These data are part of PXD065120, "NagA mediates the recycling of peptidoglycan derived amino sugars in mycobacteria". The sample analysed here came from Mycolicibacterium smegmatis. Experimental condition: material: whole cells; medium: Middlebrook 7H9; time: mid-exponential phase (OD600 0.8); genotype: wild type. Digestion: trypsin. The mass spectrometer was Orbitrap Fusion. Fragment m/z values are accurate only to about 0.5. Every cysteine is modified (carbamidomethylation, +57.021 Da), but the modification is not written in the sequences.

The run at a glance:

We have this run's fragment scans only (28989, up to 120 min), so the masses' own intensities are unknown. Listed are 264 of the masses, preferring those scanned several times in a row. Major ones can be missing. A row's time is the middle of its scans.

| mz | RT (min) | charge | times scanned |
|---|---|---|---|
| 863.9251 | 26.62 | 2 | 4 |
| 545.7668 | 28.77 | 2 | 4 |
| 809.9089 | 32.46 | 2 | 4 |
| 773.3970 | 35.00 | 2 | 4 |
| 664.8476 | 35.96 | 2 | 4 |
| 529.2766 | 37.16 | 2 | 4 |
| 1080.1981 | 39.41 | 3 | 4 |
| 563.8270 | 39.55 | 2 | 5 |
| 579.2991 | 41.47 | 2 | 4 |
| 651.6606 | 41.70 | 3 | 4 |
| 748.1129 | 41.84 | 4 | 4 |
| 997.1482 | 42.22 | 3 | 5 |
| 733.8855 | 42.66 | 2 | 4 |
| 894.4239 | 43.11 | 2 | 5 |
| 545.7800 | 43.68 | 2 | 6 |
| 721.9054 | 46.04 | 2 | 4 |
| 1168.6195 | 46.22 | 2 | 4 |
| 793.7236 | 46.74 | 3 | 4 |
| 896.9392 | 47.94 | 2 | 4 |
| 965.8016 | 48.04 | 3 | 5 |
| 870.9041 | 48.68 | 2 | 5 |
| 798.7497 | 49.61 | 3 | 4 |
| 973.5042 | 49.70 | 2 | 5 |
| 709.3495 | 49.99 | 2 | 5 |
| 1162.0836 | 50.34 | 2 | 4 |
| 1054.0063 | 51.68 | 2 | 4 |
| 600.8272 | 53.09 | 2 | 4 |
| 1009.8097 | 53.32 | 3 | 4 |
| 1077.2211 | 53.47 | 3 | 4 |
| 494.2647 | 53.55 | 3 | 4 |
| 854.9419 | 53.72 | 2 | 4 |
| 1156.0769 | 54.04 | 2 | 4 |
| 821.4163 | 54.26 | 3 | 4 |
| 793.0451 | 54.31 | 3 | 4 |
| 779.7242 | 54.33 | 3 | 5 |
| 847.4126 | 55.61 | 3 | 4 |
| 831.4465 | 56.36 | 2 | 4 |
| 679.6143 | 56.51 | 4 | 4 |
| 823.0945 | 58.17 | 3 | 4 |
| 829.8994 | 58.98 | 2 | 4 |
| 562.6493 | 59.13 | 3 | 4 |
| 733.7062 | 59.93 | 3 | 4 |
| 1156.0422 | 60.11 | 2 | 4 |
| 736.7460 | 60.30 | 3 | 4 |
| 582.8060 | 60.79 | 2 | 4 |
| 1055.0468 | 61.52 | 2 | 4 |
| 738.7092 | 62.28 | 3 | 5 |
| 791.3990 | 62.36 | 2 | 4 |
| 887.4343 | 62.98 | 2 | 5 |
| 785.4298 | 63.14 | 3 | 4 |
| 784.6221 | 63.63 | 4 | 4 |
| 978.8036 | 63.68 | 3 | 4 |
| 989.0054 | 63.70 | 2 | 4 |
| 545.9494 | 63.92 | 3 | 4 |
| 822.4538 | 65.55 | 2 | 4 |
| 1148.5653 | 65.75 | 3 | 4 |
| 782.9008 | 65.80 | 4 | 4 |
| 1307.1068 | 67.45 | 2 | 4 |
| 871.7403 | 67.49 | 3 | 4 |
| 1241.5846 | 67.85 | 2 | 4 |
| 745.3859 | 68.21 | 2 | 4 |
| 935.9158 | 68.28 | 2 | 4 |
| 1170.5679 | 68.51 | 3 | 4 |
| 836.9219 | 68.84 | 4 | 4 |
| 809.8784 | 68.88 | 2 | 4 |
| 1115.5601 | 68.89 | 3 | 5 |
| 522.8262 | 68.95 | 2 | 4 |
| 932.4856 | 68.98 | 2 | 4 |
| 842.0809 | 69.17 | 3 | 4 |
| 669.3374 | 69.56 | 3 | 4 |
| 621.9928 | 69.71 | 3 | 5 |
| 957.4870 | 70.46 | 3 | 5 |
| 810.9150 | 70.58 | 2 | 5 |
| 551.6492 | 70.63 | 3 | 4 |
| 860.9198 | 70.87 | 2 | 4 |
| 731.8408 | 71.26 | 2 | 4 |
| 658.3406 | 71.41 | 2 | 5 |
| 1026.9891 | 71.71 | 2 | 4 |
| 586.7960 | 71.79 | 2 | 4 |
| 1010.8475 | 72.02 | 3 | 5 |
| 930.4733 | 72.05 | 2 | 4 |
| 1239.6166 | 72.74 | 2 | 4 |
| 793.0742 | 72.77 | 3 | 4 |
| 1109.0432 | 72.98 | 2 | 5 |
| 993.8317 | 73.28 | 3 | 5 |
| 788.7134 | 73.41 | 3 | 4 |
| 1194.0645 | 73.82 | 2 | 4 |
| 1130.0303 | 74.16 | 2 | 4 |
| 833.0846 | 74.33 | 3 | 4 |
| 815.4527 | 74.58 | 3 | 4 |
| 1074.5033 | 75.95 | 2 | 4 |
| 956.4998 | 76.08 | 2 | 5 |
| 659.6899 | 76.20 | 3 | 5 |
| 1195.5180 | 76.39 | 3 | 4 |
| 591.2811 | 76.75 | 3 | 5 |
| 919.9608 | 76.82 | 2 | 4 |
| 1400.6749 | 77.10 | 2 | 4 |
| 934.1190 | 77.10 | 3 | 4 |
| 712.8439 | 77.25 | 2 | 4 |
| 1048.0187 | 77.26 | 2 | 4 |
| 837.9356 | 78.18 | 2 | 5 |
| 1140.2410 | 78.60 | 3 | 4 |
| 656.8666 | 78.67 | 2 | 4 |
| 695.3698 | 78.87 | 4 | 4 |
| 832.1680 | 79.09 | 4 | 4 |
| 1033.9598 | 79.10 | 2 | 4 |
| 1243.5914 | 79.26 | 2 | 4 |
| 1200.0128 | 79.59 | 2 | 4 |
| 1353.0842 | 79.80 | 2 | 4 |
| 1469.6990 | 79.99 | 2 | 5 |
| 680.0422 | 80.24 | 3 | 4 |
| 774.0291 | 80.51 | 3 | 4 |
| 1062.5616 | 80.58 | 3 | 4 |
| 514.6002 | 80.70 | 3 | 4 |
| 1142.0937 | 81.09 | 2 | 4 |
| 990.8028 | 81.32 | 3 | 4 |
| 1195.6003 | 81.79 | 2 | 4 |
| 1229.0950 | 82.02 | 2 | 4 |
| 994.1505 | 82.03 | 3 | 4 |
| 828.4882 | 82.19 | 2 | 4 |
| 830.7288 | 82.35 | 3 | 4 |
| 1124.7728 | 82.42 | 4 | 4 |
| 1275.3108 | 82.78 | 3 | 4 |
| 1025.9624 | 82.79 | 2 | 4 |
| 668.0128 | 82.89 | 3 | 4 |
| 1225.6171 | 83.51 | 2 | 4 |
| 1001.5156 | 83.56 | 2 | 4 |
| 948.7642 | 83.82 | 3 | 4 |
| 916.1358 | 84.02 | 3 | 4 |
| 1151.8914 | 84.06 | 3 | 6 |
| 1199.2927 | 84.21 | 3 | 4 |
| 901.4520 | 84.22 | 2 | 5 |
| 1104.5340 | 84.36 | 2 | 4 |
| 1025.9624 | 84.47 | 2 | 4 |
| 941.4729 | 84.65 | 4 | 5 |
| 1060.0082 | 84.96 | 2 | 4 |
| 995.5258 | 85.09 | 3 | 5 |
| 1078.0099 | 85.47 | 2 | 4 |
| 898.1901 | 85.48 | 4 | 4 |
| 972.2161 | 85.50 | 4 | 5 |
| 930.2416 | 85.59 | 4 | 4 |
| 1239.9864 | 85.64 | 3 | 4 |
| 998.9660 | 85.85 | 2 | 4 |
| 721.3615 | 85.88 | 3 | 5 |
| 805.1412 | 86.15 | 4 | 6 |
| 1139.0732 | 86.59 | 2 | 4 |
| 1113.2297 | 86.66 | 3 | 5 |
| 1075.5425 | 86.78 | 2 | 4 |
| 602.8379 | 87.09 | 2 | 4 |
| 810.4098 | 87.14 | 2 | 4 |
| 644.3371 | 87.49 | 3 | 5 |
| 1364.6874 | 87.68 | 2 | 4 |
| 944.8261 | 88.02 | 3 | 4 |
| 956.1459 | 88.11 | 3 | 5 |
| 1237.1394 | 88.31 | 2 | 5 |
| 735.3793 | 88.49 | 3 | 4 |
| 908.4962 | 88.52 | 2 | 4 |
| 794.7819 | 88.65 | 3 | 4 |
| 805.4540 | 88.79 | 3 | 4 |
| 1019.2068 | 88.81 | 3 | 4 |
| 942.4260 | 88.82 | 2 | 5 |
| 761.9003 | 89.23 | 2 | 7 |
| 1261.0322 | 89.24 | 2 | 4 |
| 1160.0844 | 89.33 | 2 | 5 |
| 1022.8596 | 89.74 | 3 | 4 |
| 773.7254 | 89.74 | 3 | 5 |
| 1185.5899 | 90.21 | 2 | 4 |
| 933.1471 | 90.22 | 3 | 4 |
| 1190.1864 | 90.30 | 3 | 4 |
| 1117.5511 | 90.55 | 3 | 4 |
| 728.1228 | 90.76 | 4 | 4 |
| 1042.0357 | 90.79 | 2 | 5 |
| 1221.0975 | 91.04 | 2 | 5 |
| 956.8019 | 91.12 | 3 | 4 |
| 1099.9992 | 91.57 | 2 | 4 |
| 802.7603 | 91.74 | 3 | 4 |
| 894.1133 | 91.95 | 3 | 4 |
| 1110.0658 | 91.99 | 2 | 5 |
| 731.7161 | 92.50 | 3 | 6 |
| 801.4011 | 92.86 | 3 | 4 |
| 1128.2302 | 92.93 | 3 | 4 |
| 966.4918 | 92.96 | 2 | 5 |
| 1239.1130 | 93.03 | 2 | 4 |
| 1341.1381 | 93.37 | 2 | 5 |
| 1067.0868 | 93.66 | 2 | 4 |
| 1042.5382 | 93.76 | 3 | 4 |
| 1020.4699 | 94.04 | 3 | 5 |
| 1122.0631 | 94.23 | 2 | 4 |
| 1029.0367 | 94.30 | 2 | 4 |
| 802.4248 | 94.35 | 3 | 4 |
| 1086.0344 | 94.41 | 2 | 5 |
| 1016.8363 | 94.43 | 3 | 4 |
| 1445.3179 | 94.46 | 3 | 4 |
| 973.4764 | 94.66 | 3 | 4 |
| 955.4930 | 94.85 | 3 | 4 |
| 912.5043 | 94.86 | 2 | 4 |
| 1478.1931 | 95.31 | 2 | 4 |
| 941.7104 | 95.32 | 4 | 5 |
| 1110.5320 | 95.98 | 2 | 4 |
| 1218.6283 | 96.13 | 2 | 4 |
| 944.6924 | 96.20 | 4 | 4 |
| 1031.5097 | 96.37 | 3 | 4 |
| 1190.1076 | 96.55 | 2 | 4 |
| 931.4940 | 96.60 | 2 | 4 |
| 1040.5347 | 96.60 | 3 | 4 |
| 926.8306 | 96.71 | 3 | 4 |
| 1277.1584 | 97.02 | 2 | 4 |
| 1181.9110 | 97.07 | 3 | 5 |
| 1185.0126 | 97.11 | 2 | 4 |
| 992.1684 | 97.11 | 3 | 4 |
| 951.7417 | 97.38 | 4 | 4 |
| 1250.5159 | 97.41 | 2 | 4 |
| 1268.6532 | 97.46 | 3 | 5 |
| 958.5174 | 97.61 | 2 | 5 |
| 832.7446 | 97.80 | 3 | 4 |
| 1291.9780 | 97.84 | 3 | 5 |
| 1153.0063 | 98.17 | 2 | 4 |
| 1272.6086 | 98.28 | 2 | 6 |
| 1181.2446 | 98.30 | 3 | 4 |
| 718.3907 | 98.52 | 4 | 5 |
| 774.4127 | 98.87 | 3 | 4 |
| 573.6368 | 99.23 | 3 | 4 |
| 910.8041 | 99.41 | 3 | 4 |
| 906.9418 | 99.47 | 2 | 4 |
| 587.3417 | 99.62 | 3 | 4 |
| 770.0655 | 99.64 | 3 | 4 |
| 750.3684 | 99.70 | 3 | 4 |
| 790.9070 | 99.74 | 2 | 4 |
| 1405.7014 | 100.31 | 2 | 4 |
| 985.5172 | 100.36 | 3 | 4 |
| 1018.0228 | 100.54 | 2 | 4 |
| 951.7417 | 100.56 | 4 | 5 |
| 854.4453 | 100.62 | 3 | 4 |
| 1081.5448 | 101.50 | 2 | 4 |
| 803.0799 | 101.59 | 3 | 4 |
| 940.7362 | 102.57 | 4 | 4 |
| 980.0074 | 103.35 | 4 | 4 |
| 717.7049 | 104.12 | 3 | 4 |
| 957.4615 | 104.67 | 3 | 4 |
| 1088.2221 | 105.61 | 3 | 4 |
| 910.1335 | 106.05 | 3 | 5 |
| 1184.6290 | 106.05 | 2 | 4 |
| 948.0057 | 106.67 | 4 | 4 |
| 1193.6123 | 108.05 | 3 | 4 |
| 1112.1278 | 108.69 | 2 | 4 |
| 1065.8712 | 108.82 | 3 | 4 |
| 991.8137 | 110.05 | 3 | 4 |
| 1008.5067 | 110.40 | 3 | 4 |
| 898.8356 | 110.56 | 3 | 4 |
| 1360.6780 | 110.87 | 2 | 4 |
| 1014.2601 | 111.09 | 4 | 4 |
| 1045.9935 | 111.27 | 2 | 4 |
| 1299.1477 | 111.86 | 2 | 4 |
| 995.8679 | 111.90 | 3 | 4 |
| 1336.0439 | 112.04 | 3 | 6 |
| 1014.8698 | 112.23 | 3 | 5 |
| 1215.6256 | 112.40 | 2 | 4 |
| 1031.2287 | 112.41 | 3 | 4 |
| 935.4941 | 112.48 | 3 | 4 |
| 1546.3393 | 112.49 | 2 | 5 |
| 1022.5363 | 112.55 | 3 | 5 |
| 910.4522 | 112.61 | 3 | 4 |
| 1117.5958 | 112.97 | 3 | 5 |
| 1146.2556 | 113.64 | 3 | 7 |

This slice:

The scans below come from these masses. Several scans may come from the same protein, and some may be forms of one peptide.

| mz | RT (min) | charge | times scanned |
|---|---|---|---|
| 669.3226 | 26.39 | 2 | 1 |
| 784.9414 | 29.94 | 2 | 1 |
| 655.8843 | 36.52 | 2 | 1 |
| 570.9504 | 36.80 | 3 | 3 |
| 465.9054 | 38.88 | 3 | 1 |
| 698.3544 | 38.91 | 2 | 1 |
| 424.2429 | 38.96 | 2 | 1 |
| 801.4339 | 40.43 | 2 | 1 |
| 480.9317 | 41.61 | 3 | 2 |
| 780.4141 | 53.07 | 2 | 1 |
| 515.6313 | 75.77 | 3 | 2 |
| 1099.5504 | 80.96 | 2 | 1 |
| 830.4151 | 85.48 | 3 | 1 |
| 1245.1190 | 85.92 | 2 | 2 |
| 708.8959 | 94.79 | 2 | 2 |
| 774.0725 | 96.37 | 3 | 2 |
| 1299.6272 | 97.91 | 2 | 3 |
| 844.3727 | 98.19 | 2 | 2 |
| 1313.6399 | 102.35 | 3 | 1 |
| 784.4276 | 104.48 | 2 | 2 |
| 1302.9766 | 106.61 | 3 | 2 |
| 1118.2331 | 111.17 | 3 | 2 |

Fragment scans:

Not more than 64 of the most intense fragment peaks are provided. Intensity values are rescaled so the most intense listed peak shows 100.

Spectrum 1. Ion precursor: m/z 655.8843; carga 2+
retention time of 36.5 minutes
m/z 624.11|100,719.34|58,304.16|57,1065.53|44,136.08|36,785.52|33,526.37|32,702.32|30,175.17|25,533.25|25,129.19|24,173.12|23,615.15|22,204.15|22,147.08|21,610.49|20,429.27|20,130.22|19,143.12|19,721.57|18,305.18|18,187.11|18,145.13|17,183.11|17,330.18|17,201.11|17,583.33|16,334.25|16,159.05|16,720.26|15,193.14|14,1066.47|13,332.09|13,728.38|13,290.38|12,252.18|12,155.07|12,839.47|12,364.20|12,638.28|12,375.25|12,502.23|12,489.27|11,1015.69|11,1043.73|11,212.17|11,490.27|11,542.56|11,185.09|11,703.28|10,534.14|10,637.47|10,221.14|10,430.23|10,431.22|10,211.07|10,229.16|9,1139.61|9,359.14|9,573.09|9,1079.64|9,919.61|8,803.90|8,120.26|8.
Fragment matches: 147.08 (y(1)+), 204.15 (y(2)+), 332.09 (y(4)+), 429.27 (y(5)+), 526.37 (y(6)+), 583.33 (y(7)+), 304.16 (b(2)+), 502.23 (b(4)+), 728.38 (b(6)+), 785.52 (b(7)+), 187.11 (y(2)-NH3+), 375.25 (a(3)+), 1079.64 (a(11)+)
Putative peptide: M[Oxidation]RVVLLGPPGAGK [99%]
From: Adenylate kinase (adk, A0QSH8)

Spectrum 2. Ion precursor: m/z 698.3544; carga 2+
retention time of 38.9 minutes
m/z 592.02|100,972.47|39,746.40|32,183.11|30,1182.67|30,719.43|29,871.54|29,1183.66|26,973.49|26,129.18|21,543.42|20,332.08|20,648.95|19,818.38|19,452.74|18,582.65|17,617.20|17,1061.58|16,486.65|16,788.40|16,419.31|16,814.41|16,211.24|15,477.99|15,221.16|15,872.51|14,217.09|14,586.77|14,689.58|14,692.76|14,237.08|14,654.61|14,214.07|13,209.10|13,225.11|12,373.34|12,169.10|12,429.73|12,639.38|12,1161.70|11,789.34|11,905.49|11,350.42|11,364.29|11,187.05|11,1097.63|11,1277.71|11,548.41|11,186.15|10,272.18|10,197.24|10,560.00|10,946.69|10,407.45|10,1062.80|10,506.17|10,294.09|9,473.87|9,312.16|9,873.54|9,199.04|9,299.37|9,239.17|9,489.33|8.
Fragment matches: 272.18 (y(2)+), 419.31 (y(3)+), 548.41 (y(4)+), 814.41 (y(6)+), 871.54 (y(7)+), 972.47 (y(8)+), 543.42 (y(9)++), 1182.67 (y(10)+), 592.02 (y(10)++), 648.95 (y(11)++), 214.07 (b(2)+), 719.43 (b(7)+), 197.24 (b(2)-NH3+), 186.15 (a(2)+), 689.58 (parent-H2O++), 872.51 (y(7)+ iso1), 973.49 (y(8)+ iso1), 1183.66 (y(10)+ iso1)
Putative peptide: VNPLTGHEEFPR [99%]
From: NAD(+) diphosphatase (MSMEG_1946, A0QTS4)

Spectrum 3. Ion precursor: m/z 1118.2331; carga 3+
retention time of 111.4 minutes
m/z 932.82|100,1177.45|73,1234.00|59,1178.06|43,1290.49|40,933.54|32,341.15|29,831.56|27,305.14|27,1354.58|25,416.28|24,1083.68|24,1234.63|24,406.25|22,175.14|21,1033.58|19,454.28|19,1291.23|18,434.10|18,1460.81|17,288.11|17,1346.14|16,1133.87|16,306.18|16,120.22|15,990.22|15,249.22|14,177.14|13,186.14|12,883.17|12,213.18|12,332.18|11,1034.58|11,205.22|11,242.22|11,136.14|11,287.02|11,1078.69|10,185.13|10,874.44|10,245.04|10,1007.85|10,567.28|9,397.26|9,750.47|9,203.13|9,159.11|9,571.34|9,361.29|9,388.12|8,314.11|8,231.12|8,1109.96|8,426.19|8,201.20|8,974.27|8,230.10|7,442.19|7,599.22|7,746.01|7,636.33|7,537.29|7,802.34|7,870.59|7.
Fragment matches: 175.14 (y(1)+), 288.11 (y(2)+), 201.20 (y(3)++), 571.34 (y(5)+), 831.56 (y(7)+), 1033.58 (y(9)+), 883.17 (y(15)++), 932.82 (y(16)++), 990.22 (y(17)++), 1133.87 (y(19)++), 1177.45 (y(20)++), 1234.00 (y(21)++), 1290.49 (y(22)++), 1354.58 (y(23)++), 1007.85 (y(26)+++), 186.14 (b(3)+), 434.10 (b(5)+), 454.28 (y(4)-H2O+), 305.14 (a(4)+), 416.28 (y(7)++ or b(5)-H2O+), 159.11 (W immonium), 1034.58 (y(9)+ iso1)
Putative peptide: GAGFTPDQLLSTWDVRPFSEDSDFLVAILR [99%]
From: SAM-dependent methyltransferase (MSMEG_3430, A0QXU6)

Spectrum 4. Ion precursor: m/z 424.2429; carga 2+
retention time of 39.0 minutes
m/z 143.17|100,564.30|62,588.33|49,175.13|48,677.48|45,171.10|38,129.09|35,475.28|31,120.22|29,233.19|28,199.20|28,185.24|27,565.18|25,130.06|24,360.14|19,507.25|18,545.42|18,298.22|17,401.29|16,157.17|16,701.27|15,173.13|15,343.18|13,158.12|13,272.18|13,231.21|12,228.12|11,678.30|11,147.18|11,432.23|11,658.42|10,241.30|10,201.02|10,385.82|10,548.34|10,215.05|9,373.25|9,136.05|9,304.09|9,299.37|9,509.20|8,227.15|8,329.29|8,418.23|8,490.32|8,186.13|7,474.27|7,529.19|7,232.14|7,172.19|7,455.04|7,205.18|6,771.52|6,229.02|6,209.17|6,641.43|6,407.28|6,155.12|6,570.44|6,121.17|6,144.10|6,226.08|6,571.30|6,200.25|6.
Fragment matches: 175.13 (y(1)+), 232.14 (y(2)+), 360.14 (y(4)+), 507.25 (y(5)+), 564.30 (y(6)+), 677.48 (y(7)+), 171.10 (b(2)+), 545.42 (b(6)+), 157.17 (y(1)-H2O+), 343.18 (y(4)-NH3+), 490.32 (y(5)-NH3+), 143.17 (a(2)+), 120.22 (F immonium), 565.18 (y(6)+ iso1), 678.30 (y(7)+ iso1)
Putative peptide: AVIGFGAGR [99%]
From: SAM-dependent methyltransferase (MSMEG_3430, A0QXU6)

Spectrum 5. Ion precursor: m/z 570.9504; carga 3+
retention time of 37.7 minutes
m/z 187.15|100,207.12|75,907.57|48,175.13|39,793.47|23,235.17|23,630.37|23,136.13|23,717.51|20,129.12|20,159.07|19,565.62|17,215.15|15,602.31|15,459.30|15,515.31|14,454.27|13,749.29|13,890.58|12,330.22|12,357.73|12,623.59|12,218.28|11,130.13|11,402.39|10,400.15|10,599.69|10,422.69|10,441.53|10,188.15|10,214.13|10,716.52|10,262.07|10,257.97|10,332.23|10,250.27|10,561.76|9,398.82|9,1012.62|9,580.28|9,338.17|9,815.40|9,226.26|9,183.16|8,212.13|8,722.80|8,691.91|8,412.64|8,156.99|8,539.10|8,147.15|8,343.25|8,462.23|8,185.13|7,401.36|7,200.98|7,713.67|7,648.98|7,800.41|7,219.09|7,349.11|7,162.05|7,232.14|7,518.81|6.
Fragment matches: 147.15 (y(1)+), 159.07 (y(3)++), 402.39 (y(7)++), 561.76 (y(10)++), 200.98 (b(3)++), 793.47 (b(7)+), 129.12 (y(1)-H2O+), 717.51 (b(13)-H2O++)
Putative peptide: IMRSTFGDEIEDGLK [70%] or DVDAAYM[Oxidation]NKVELQAK [10%]
The fragments do not clearly separate these candidates.
From: Dipeptidyl aminopeptidase/acylaminoacyl peptidase (MSMEI_3968, I7GB93), if the peptide is right

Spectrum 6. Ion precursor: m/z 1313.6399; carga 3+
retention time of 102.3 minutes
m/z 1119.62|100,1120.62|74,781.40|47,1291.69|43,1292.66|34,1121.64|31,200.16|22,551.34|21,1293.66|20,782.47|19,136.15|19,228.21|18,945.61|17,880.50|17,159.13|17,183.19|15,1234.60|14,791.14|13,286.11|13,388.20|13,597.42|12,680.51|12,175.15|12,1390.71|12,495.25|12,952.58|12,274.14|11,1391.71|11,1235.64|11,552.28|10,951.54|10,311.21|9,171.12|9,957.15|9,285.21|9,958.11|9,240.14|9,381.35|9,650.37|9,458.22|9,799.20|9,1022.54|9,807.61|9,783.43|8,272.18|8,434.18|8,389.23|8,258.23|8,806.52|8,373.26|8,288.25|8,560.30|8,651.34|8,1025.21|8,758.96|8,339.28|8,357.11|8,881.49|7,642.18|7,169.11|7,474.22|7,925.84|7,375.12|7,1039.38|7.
Fragment matches: 175.15 (y(1)+), 274.14 (y(2)+), 388.20 (y(3)+), 551.34 (y(4)+), 680.51 (y(5)+), 781.40 (y(6)+), 880.50 (y(7)+), 951.54 (y(8)+), 1022.54 (y(9)+), 1119.62 (y(10)+), 560.30 (y(10)++), 1234.60 (y(11)+), 1291.69 (y(12)+), 1390.71 (y(13)+), 228.21 (b(2)+), 285.21 (b(3)+), 957.15 (b(20)++), 381.35 (b(4)-NH3+), 495.25 (b(5)-H2O+), 200.16 (a(2)+), 136.15 (Y immonium), 159.13 (W immonium), 552.28 (y(4)+ iso1), 782.47 (y(6)+ iso1), 881.49 (y(7)+ iso1), 1120.62 (y(10)+ iso1), 1235.64 (y(11)+ iso1), 1292.66 (y(12)+ iso1), 1391.71 (y(13)+ iso1)
Putative peptide: QVGLDTAIAHGM[Oxidation]LTM[Oxidation]GLGGGYVTSWVGDPAAVTEYNVR [90%]
From: MaoC family protein (MSMEG_1341, A0QS41)

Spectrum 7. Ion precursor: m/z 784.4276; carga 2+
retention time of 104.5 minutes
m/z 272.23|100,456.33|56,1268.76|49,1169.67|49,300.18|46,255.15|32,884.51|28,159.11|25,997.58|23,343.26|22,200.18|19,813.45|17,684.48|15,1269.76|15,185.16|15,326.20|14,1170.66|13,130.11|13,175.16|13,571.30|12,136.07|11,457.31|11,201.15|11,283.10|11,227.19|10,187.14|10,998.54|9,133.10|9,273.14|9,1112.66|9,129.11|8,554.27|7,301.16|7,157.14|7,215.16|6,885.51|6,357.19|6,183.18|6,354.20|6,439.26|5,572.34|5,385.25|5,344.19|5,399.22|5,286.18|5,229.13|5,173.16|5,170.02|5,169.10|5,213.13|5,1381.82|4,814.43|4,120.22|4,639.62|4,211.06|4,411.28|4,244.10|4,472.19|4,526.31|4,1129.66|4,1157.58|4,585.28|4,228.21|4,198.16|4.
Fragment matches: 175.16 (y(1)+), 343.26 (y(3)+), 813.45 (y(7)+), 1112.66 (y(10)+), 1169.67 (y(11)+), 585.28 (y(11)++), 1268.76 (y(12)+), 1381.82 (y(13)+), 300.18 (b(2)+), 399.22 (b(3)+), 157.14 (y(1)-H2O+), 229.13 (y(2)-NH3+), 326.20 (y(3)-NH3+), 272.23 (a(2)+), 456.33 (y(4)+ or b(4)+), 571.30 (b(5)+ or y(5)+), 684.48 (y(6)+ or b(6)+), 884.51 (y(8)+ or b(8)+), 997.58 (y(9)+ or b(9)+), 814.43 (y(7)+ iso1), 1170.66 (y(11)+ iso1), 1269.76 (y(12)+ iso1)
Putative peptide: WLVGDLAELDLPAR [99%]
From: SAM-dependent methyltransferase (MSMEG_3430, A0QXU6)

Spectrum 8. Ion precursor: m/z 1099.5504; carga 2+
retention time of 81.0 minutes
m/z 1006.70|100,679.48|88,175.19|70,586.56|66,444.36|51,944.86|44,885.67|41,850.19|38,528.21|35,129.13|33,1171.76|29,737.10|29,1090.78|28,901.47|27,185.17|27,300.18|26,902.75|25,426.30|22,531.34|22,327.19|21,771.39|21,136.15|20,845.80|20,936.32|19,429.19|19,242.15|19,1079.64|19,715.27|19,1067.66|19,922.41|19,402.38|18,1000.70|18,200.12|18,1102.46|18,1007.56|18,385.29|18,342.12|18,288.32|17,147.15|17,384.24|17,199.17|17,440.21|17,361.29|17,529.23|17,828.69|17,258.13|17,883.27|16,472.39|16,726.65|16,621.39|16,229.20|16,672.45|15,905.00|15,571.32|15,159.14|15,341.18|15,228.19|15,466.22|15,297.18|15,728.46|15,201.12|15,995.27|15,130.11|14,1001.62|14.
Fragment matches: 175.19 (y(1)+), 444.36 (y(3)+), 672.45 (y(5)+), 771.39 (y(6)+), 1001.62 (y(8)+), 1171.76 (y(10)+), 586.56 (y(10)++), 679.48 (y(12)++), 737.10 (y(13)++), 850.19 (y(15)++), 885.67 (y(16)++), 1006.70 (y(18)++), 300.18 (b(3)+), 429.19 (b(4)+), 426.30 (y(3)-H2O+), 159.14 (a(2)+), 1090.78 (parent-H2O++)
Putative peptide: ADLEAPEDADLGTEVLDLRR [99%]
From: NAD(+) diphosphatase (MSMEG_1946, A0QTS4)

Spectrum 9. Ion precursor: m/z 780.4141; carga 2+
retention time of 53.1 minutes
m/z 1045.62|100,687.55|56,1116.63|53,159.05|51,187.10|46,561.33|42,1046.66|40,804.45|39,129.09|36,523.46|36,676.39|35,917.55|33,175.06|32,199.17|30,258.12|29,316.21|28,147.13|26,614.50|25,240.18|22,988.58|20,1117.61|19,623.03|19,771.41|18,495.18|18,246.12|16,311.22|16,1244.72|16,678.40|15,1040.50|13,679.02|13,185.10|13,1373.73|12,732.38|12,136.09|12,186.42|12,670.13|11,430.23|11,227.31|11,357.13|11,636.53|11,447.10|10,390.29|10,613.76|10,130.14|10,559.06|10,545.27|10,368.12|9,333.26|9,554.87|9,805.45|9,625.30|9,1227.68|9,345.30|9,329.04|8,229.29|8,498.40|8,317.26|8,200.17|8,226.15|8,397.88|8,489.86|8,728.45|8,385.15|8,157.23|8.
Fragment matches: 175.06 (y(1)+), 246.12 (y(2)+), 430.23 (y(4)+), 561.33 (y(5)+), 676.39 (y(6)+), 804.45 (y(7)+), 917.55 (y(8)+), 988.58 (y(9)+), 1045.62 (y(10)+), 523.46 (y(10)++), 1116.63 (y(11)+), 559.06 (y(11)++), 1244.72 (y(12)+), 623.03 (y(12)++), 1373.73 (y(13)+), 687.55 (y(13)++), 187.10 (b(2)+), 316.21 (b(3)+), 157.23 (y(1)-H2O+), 1227.68 (y(12)-NH3+), 625.30 (b(7)-H2O+), 159.05 (a(2)+), 771.41 (parent-H2O++), 805.45 (y(7)+ iso1), 1046.66 (y(10)+ iso1), 1117.61 (y(11)+ iso1)
Putative peptide: SVEQAGALKDMLAAR [99%]
From: Adenylate kinase (adk, A0QSH8)

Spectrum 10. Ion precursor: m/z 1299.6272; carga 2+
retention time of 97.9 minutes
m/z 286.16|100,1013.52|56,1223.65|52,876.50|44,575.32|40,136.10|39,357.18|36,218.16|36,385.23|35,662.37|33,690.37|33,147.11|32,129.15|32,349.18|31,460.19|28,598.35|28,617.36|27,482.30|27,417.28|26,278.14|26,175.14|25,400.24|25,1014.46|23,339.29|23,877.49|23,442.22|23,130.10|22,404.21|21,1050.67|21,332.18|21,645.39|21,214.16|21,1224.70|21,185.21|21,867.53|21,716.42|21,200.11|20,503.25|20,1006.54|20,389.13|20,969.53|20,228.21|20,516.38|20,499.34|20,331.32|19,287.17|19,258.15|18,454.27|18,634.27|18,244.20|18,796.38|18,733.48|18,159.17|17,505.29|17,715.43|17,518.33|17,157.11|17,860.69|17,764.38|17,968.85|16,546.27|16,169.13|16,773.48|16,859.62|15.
Fragment matches: 147.11 (y(1)+), 218.16 (y(2)+), 331.32 (y(3)+), 460.19 (y(4)+), 575.32 (y(5)+), 690.37 (y(6)+), 876.50 (y(7)+), 1013.52 (y(8)+), 1223.65 (y(10)+), 1050.67 (y(19)++), 286.16 (b(3)+), 385.23 (b(4)+), 499.34 (b(5)+), 662.37 (b(6)+), 733.48 (b(7)+), 129.15 (y(1)-H2O+), 200.11 (y(2)-H2O+), 482.30 (b(5)-NH3+), 645.39 (b(6)-NH3+), 715.43 (b(7)-H2O+), 716.42 (b(7)-NH3+), 258.15 (a(3)+), 634.27 (a(6)+), 136.10 (Y immonium), 159.17 (W immonium), 877.49 (y(7)+ iso1), 1014.46 (y(8)+ iso1), 1224.70 (y(10)+ iso1)
Putative peptide: GDLVNYAGVSGDLNPIHWDDEIAK [99%]
From: MaoC family protein (MSMEG_1341, A0QS41)

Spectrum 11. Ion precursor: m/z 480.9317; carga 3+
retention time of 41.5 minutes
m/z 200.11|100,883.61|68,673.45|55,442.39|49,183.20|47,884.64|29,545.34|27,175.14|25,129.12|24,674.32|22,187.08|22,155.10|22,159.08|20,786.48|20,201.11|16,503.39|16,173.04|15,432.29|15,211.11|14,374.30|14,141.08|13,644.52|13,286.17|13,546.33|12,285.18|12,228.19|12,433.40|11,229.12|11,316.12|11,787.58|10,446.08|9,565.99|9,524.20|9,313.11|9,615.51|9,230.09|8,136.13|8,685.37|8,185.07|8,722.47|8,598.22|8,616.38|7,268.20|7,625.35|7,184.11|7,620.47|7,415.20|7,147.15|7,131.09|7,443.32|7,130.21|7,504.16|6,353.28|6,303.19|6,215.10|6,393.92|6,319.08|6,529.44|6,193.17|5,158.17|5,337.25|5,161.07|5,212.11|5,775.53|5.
Fragment matches: 175.14 (y(1)+), 303.19 (y(2)+), 374.30 (y(3)+), 503.39 (y(4)+), 673.45 (y(6)+), 337.25 (y(6)++), 786.48 (y(7)+), 393.92 (y(7)++), 883.61 (y(8)+), 442.39 (y(8)++), 228.19 (b(2)+), 285.18 (b(3)+), 158.17 (y(1)-NH3+), 211.11 (b(2)-NH3+), 268.20 (b(3)-NH3+), 200.11 (a(2)+), 674.32 (y(6)+ iso1), 787.58 (y(7)+ iso1), 884.64 (y(8)+ iso1)
Putative peptide: NIGDGTPLGLEAKR [99%]
From: Adenylate kinase (adk, A0QSH8)

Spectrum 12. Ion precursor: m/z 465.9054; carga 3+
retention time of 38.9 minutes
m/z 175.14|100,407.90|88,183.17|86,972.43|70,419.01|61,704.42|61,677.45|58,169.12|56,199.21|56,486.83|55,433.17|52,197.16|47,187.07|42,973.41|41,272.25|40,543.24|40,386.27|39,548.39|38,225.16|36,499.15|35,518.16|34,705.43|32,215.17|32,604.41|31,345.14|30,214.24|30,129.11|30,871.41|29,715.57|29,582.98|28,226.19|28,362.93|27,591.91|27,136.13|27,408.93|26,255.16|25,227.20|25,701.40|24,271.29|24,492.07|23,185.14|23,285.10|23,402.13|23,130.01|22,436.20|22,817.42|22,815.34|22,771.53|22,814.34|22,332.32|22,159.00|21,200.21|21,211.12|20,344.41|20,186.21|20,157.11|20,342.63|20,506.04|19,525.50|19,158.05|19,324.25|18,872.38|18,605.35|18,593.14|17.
The same neutral mass as scan 2, at another charge and at about the same time. Shared peaks include scan 2's b(2)+, y(2)+, y(4)+, y(6)+, y(7)+, y(8)+, y(9)++ and y(10)++.
Fragment matches: 175.14 (y(1)+), 272.25 (y(2)+), 548.39 (y(4)+), 677.45 (y(5)+), 814.34 (y(6)+), 407.90 (y(6)++), 871.41 (y(7)+), 436.20 (y(7)++), 972.43 (y(8)+), 486.83 (y(8)++), 543.24 (y(9)++), 591.91 (y(10)++), 433.17 (y(11)+++), 214.24 (b(2)+), 525.50 (b(5)+), 157.11 (y(1)-H2O+), 255.16 (y(2)-NH3+), 701.40 (b(7)-H2O+), 872.38 (y(7)+ iso1), 973.41 (y(8)+ iso1)
Putative peptide: VNPLTGHEEFPR [99%]
From: NAD(+) diphosphatase (MSMEG_1946, A0QTS4)

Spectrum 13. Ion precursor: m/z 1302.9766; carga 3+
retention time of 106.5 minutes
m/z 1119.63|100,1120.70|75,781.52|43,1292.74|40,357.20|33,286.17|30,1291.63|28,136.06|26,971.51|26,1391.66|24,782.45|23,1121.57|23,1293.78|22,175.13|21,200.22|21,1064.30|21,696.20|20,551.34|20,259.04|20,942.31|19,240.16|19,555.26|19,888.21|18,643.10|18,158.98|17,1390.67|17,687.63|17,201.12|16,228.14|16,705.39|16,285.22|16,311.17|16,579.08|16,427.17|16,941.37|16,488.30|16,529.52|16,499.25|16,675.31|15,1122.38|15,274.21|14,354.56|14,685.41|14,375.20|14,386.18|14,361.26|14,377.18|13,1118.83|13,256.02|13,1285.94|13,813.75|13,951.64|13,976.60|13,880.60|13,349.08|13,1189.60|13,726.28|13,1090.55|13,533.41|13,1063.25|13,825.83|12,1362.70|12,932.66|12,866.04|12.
Compared with scan 6, this peptide measures about 31.99 Da lighter. Shared peaks include scan 6's y(2)+, y(4)+, y(6)+, y(7)+, y(8)+, y(10)+, y(12)+ and y(13)+.
Fragment matches: 175.13 (y(1)+), 274.21 (y(2)+), 551.34 (y(4)+), 781.52 (y(6)+), 880.60 (y(7)+), 951.64 (y(8)+), 1119.63 (y(10)+), 1291.63 (y(12)+), 1390.67 (y(13)+), 228.14 (b(2)+), 285.22 (b(3)+), 685.41 (b(7)+), 1063.25 (b(22)-H2O++), 200.22 (a(2)+), 932.66 (y(17)++ or b(20)-NH3++), 136.06 (Y immonium), 158.98 (W immonium), 782.45 (y(6)+ iso1), 1120.70 (y(10)+ iso1)
Putative peptide: QVGLDTAIAHGMLTMGLGGGYVTSWVGDPAAVTEYNVR [90%]
From: MaoC family protein (MSMEG_1341, A0QS41)

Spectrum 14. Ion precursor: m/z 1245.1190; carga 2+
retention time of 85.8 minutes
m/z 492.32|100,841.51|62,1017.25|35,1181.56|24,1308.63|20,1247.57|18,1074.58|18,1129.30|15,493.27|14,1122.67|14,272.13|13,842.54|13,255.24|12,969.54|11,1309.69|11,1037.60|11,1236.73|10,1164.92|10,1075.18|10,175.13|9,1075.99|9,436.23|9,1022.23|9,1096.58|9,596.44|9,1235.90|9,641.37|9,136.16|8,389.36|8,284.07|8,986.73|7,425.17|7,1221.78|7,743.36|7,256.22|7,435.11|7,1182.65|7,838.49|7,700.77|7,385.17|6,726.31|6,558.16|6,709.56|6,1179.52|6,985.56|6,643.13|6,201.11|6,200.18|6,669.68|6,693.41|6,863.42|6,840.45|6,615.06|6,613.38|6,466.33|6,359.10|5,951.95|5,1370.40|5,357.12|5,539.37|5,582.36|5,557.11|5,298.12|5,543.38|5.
Fragment matches: 175.13 (y(1)+), 272.13 (y(2)+), 435.11 (y(3)+), 492.32 (y(4)+), 1037.60 (y(9)+), 1308.63 (y(12)+), 1017.25 (y(18)++), 1074.58 (y(19)++), 613.38 (b(5)+), 726.31 (b(6)+), 841.51 (b(7)+), 969.54 (b(8)+), 1181.56 (b(10)+), 255.24 (y(2)-NH3+), 596.44 (b(5)-NH3+), 709.56 (b(6)-NH3+), 1235.90 (parent-H2O++), 136.16 (Y immonium), 493.27 (y(4)+ iso1), 842.54 (b(7)+ iso1), 1182.65 (b(10)+ iso1), 1309.69 (y(12)+ iso1)
Putative peptide: LVEDRIDQPDAAEGFILDGYPR [99%]
From: Adenylate kinase (adk, A0QSH8)

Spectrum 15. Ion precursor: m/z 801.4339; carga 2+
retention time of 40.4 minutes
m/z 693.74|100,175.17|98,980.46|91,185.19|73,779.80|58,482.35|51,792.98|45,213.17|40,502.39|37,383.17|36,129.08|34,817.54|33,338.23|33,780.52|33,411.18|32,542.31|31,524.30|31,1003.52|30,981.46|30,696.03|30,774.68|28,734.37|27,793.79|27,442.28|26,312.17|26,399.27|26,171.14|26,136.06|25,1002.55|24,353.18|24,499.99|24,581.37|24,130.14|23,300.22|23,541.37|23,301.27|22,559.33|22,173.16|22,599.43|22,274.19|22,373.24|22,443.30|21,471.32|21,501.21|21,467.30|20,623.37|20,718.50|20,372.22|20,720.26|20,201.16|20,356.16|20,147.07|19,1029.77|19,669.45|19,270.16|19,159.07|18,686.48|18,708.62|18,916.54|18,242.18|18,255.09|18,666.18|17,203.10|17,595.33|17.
Fragment matches: 175.17 (y(1)+), 274.19 (y(2)+), 817.54 (y(8)+), 916.54 (y(9)+), 1029.77 (y(10)+), 693.74 (y(13)++), 373.24 (b(3)+), 686.48 (b(6)+), 471.32 (y(4)-NH3+), 356.16 (b(3)-NH3+), 669.45 (b(6)-NH3+)
Putative peptide: TDRAELVGSANTLVR [99%]
From: Shikimate-5-dehydrogenase (aroE, A0QWQ7)

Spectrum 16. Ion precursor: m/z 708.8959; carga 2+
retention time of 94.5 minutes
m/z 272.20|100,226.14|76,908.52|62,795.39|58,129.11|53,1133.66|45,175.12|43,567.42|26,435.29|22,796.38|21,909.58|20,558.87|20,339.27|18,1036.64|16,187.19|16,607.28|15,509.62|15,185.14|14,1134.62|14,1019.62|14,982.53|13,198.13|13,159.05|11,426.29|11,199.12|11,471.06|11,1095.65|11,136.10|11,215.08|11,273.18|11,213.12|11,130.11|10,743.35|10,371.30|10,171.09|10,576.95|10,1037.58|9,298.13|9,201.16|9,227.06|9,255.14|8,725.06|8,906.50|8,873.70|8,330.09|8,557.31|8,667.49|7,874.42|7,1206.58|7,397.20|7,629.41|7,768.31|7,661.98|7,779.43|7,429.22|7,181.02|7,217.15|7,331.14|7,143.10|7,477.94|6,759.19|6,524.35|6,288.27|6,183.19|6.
Fragment matches: 175.12 (y(1)+), 435.29 (y(3)+), 607.28 (y(5)+), 795.39 (y(7)+), 908.52 (y(8)+), 1036.64 (y(9)+), 1133.66 (y(10)+), 567.42 (y(10)++), 171.09 (b(2)+), 982.53 (b(10)+), 1095.65 (b(11)+), 1019.62 (y(9)-NH3+), 143.10 (a(2)+), 796.38 (y(7)+ iso1), 909.58 (y(8)+ iso1), 1037.58 (y(9)+ iso1), 1134.62 (y(10)+ iso1)
Putative peptide: LGIPQISTGDLFR [99%]
From: Adenylate kinase (adk, A0QSH8)

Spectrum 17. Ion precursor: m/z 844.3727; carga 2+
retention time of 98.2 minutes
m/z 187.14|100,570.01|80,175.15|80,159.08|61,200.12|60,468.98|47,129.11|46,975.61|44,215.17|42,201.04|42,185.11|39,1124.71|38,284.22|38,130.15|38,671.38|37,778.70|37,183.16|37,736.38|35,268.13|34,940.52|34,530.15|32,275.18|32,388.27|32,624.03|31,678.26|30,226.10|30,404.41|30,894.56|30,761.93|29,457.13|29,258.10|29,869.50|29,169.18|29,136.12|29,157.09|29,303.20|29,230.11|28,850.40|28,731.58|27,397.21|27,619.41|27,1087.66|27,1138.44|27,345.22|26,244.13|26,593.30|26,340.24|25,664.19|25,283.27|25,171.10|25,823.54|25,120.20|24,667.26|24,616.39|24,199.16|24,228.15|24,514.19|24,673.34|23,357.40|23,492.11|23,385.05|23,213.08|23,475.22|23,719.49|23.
Fragment matches: 175.15 (y(1)+), 157.09 (y(1)-H2O+), 187.14 (b(2)-H2O+), 284.22 (b(3)-H2O+)
Putative peptide: FGPDGQNPPDEVMER [45%]
From: Transmembrane alkane 1-monooxygenase Alkb (alkB, I7G6K4), if the peptide is right

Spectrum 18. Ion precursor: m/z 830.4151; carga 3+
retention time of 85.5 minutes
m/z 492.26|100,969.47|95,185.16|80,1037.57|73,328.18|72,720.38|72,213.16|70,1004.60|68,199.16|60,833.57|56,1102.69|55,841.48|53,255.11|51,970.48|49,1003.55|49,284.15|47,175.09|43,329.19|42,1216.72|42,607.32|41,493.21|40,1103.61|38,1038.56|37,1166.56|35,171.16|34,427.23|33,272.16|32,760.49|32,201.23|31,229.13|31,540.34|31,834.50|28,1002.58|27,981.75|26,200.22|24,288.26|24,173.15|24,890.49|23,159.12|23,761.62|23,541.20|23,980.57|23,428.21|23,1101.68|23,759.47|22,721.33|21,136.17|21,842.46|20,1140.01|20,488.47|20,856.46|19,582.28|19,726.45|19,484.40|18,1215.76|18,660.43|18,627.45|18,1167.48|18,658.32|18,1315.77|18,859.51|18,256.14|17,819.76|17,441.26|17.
The same neutral mass as scan 14, in a different charge state and at about the same time. Shared peaks include scan 14's b(6)+, b(7)+, b(8)+, y(1)+, y(2)+, y(4)+ and y(9)+.
Fragment matches: 175.09 (y(1)+), 272.16 (y(2)+), 492.26 (y(4)+), 607.32 (y(5)+), 720.38 (y(6)+), 833.57 (y(7)+), 980.57 (y(8)+), 1037.57 (y(9)+), 1166.56 (y(10)+), 213.16 (b(2)+), 726.45 (b(6)+), 841.48 (b(7)+), 969.47 (b(8)+), 185.16 (a(2)+), 136.17 (Y immonium), 493.21 (y(4)+ iso1), 721.33 (y(6)+ iso1), 834.50 (y(7)+ iso1), 842.46 (b(7)+ iso1), 970.48 (b(8)+ iso1), 1038.56 (y(9)+ iso1), 1167.48 (y(10)+ iso1)
Putative peptide: LVEDRIDQPDAAEGFILDGYPR [99%]
From: Adenylate kinase (adk, A0QSH8)

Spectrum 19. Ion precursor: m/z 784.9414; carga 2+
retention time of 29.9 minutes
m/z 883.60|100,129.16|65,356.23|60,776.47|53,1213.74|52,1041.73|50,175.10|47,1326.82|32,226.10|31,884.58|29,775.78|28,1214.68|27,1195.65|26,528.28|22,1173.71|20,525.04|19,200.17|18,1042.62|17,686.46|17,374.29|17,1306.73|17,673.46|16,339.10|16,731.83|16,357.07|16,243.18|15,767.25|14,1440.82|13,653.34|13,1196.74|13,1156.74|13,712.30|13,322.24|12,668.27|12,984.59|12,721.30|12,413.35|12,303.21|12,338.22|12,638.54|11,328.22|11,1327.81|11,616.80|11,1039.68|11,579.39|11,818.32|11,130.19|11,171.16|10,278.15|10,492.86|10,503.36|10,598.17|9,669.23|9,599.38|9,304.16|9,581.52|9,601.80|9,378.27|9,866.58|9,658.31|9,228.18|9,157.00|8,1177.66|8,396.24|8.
Against scan 11, this peptide measures about 128.09 Da heavier. Recurring here: that scan's y(1)+, y(2)+, y(3)+, y(4)+, y(6)+ and y(8)+. Shifted by that mass: that scan's b(2)+ to 356.23 (b(3)+ here), b(3)+ to 413.35 (b(4)+ here).
Fragment matches: 175.10 (y(1)+), 303.21 (y(2)+), 374.29 (y(3)+), 503.36 (y(4)+), 673.46 (y(6)+), 883.60 (y(8)+), 984.59 (y(9)+), 492.86 (y(9)++), 1041.73 (y(10)+), 1156.74 (y(11)+), 1213.74 (y(12)+), 1326.82 (y(13)+), 1440.82 (y(14)+), 243.18 (b(2)+), 356.23 (b(3)+), 413.35 (b(4)+), 528.28 (b(5)+), 686.46 (b(7)+), 1195.65 (b(12)+), 866.58 (y(8)-NH3+), 226.10 (b(2)-NH3+), 338.22 (b(3)-H2O+), 396.24 (b(4)-NH3+), 1177.66 (b(12)-H2O+), 328.22 (a(3)+), 357.07 (b(3)+ iso1), 884.58 (y(8)+ iso1), 1042.62 (y(10)+ iso1), 1196.74 (b(12)+ iso1), 1214.68 (y(12)+ iso1), 1327.81 (y(13)+ iso1)
Putative peptide: KNIGDGTPLGLEAKR [99%]
From: Adenylate kinase (adk, A0QSH8)

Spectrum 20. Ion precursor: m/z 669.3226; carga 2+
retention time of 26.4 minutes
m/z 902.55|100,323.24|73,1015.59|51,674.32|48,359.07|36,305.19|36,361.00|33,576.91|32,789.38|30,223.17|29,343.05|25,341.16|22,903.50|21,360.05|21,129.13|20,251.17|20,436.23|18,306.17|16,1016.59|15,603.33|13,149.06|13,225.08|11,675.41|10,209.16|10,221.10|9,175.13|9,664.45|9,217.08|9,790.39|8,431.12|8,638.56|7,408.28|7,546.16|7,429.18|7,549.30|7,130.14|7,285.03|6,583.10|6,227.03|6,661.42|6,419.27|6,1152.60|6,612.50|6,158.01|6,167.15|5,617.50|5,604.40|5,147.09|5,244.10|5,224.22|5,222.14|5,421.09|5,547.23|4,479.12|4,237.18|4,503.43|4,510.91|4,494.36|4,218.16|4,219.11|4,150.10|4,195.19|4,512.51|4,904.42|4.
Fragment matches: 175.13 (y(1)+), 546.16 (y(5)+), 603.33 (y(6)+), 674.32 (y(7)+), 789.38 (y(8)+), 902.55 (y(9)+), 1015.59 (y(10)+), 1152.60 (y(11)+), 576.91 (y(11)++), 612.50 (y(12)++), 323.24 (b(3)+), 436.23 (b(4)+), 549.30 (b(5)+), 664.45 (b(6)+), 305.19 (b(3)-H2O+), 419.27 (b(4)-NH3+), 408.28 (a(4)+), 604.40 (y(6)+ iso1), 675.41 (y(7)+ iso1), 790.39 (y(8)+ iso1), 903.50 (y(9)+ iso1), 1016.59 (y(10)+ iso1)
Putative peptide: NAHILDAGCGPGR [99%]
From: SAM-dependent methyltransferase (MSMEG_3430, A0QXU6)

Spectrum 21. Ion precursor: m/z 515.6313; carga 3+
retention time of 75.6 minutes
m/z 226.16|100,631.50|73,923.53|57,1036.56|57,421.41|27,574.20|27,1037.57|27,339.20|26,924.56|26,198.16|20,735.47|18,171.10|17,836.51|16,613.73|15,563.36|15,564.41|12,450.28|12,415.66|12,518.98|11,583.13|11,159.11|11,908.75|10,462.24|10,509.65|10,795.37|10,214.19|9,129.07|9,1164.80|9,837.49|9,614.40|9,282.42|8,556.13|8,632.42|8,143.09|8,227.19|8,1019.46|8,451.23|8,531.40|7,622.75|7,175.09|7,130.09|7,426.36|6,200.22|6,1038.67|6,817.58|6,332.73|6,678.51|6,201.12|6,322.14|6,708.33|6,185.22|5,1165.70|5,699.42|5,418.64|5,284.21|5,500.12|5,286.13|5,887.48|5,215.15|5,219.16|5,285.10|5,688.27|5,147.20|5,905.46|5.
Against scan 16, this peptide measures about 128.09 Da heavier. Recurring here: that scan's b(2)+. Shifted by that mass: that scan's y(3)+ to 563.36 (y(4)+ here), y(5)+ to 735.47 (y(6)+ here), y(7)+ to 923.53 (y(8)+ here), y(8)+ to 1036.56 (y(9)+ here), y(9)+ to 1164.80 (y(10)+ here).
Fragment matches: 147.20 (y(1)+), 450.28 (y(3)+), 563.36 (y(4)+), 282.42 (y(4)++), 678.51 (y(5)+), 735.47 (y(6)+), 836.51 (y(7)+), 923.53 (y(8)+), 462.24 (y(8)++), 1036.56 (y(9)+), 518.98 (y(9)++), 1164.80 (y(10)+), 583.13 (y(10)++), 631.50 (y(11)++), 421.41 (y(11)+++), 171.10 (b(2)+), 284.21 (b(3)+), 129.07 (y(1)-H2O+), 286.13 (y(2)-NH3+), 905.46 (y(8)-H2O+), 143.09 (a(2)+), 509.65 (parent-H2O+++), 837.49 (y(7)+ iso1), 924.56 (y(8)+ iso1), 1037.57 (y(9)+ iso1), 1165.70 (y(10)+ iso1)
Putative peptide: LGIPQISTGDLFRK [99%]
From: Adenylate kinase (adk, A0QSH8)

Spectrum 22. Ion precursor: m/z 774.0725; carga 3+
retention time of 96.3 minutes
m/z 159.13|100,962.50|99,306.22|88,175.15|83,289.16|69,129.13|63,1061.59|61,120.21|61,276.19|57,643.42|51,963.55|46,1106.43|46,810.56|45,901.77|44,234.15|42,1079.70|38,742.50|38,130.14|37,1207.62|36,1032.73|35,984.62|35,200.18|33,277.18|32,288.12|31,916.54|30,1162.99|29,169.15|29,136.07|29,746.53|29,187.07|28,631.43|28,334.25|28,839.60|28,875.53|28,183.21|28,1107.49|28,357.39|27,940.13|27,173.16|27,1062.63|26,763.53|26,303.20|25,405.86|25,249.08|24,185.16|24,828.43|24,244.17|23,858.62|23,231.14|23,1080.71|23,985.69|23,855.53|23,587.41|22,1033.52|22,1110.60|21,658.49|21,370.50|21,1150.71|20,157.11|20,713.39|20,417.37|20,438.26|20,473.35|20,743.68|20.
Fragment matches: 175.15 (y(1)+), 276.19 (y(2)+), 631.43 (y(5)+), 746.53 (y(6)+), 438.26 (y(7)++), 962.50 (y(8)+), 1061.59 (y(9)+), 839.60 (y(14)++), 643.42 (b(6)+), 742.50 (b(7)+), 855.53 (b(8)+), 984.62 (b(9)+), 157.11 (y(1)-H2O+), 120.21 (F immonium), 743.68 (b(7)+ iso1), 963.55 (y(8)+ iso1), 985.69 (b(9)+ iso1), 1062.63 (y(9)+ iso1)
Putative peptide: NTKLDAVLEFQVSEDELLTR [99%]
From: Adenylate kinase (adk, A0QSH8)

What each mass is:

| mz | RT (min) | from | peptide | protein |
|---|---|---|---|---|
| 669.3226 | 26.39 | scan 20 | NAHILDAGCGPGR | SAM-dependent methyltransferase (A0QXU6) |
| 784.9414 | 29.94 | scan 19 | KNIGDGTPLGLEAKR | adk |
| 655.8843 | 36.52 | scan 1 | M[Oxidation]RVVLLGPPGAGK | adk |
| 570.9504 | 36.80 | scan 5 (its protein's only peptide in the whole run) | IMRSTFGDEIEDGLK (uncertain) | Dipeptidyl aminopeptidase/acylaminoacyl peptidase (I7GB93), if the peptide is right (rests on one peptide) |
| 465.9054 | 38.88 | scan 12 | VNPLTGHEEFPR | NAD(+) diphosphatase (A0QTS4) |
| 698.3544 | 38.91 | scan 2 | VNPLTGHEEFPR | NAD(+) diphosphatase (A0QTS4) |
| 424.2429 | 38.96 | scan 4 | AVIGFGAGR | SAM-dependent methyltransferase (A0QXU6) |
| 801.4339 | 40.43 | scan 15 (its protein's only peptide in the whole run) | TDRAELVGSANTLVR | aroE (rests on one peptide) |
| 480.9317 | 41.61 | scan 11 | NIGDGTPLGLEAKR | adk |
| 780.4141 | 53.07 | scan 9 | SVEQAGALKDMLAAR | adk |
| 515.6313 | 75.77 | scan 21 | LGIPQISTGDLFRK | adk |
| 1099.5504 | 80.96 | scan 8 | ADLEAPEDADLGTEVLDLRR | NAD(+) diphosphatase (A0QTS4) |
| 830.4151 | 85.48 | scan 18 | LVEDRIDQPDAAEGFILDGYPR | adk |
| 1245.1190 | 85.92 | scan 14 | LVEDRIDQPDAAEGFILDGYPR | adk |
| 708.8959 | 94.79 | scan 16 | LGIPQISTGDLFR | adk |
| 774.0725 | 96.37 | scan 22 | NTKLDAVLEFQVSEDELLTR | adk |
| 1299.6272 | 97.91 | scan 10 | GDLVNYAGVSGDLNPIHWDDEIAK | MaoC family protein (A0QS41) |
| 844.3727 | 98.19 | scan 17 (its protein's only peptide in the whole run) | FGPDGQNPPDEVMER (only a guess) | alkB, if the peptide is right (rests on one peptide) |
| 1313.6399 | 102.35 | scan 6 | QVGLDTAIAHGM[Oxidation]LTM[Oxidation]GLGGGYVTSWVGDPAAVTEYNVR | MaoC family protein (A0QS41) |
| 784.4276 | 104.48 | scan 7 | WLVGDLAELDLPAR | SAM-dependent methyltransferase (A0QXU6) |
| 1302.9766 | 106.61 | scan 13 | QVGLDTAIAHGMLTMGLGGGYVTSWVGDPAAVTEYNVR | MaoC family protein (A0QS41) |
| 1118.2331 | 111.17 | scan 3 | GAGFTPDQLLSTWDVRPFSEDSDFLVAILR | SAM-dependent methyltransferase (A0QXU6) |

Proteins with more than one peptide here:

- Scans 1, 9, 11, 14, 16, 18, 19, 21 and 22: 8 peptides of Adenylate kinase (adk, A0QSH8). These scans cover residues 1-13, 24-51 and 67-123 of its 181 residues.
- Scans 2, 8 and 12: 2 peptides of NAD(+) diphosphatase (MSMEG_1946, A0QTS4). These scans cover residues 91-110 and 156-167 of its 311 residues.
- Scans 3, 4, 7 and 20: 4 peptides of SAM-dependent methyltransferase (MSMEG_3430, A0QXU6). These scans cover residues 49-61, 95-108, 149-157 and 170-199 of its 201 residues.
- Scans 6, 10 and 13: 2 peptides of MaoC family protein (MSMEG_1341, A0QS41). These scans cover residues 25-86 of its 142 residues.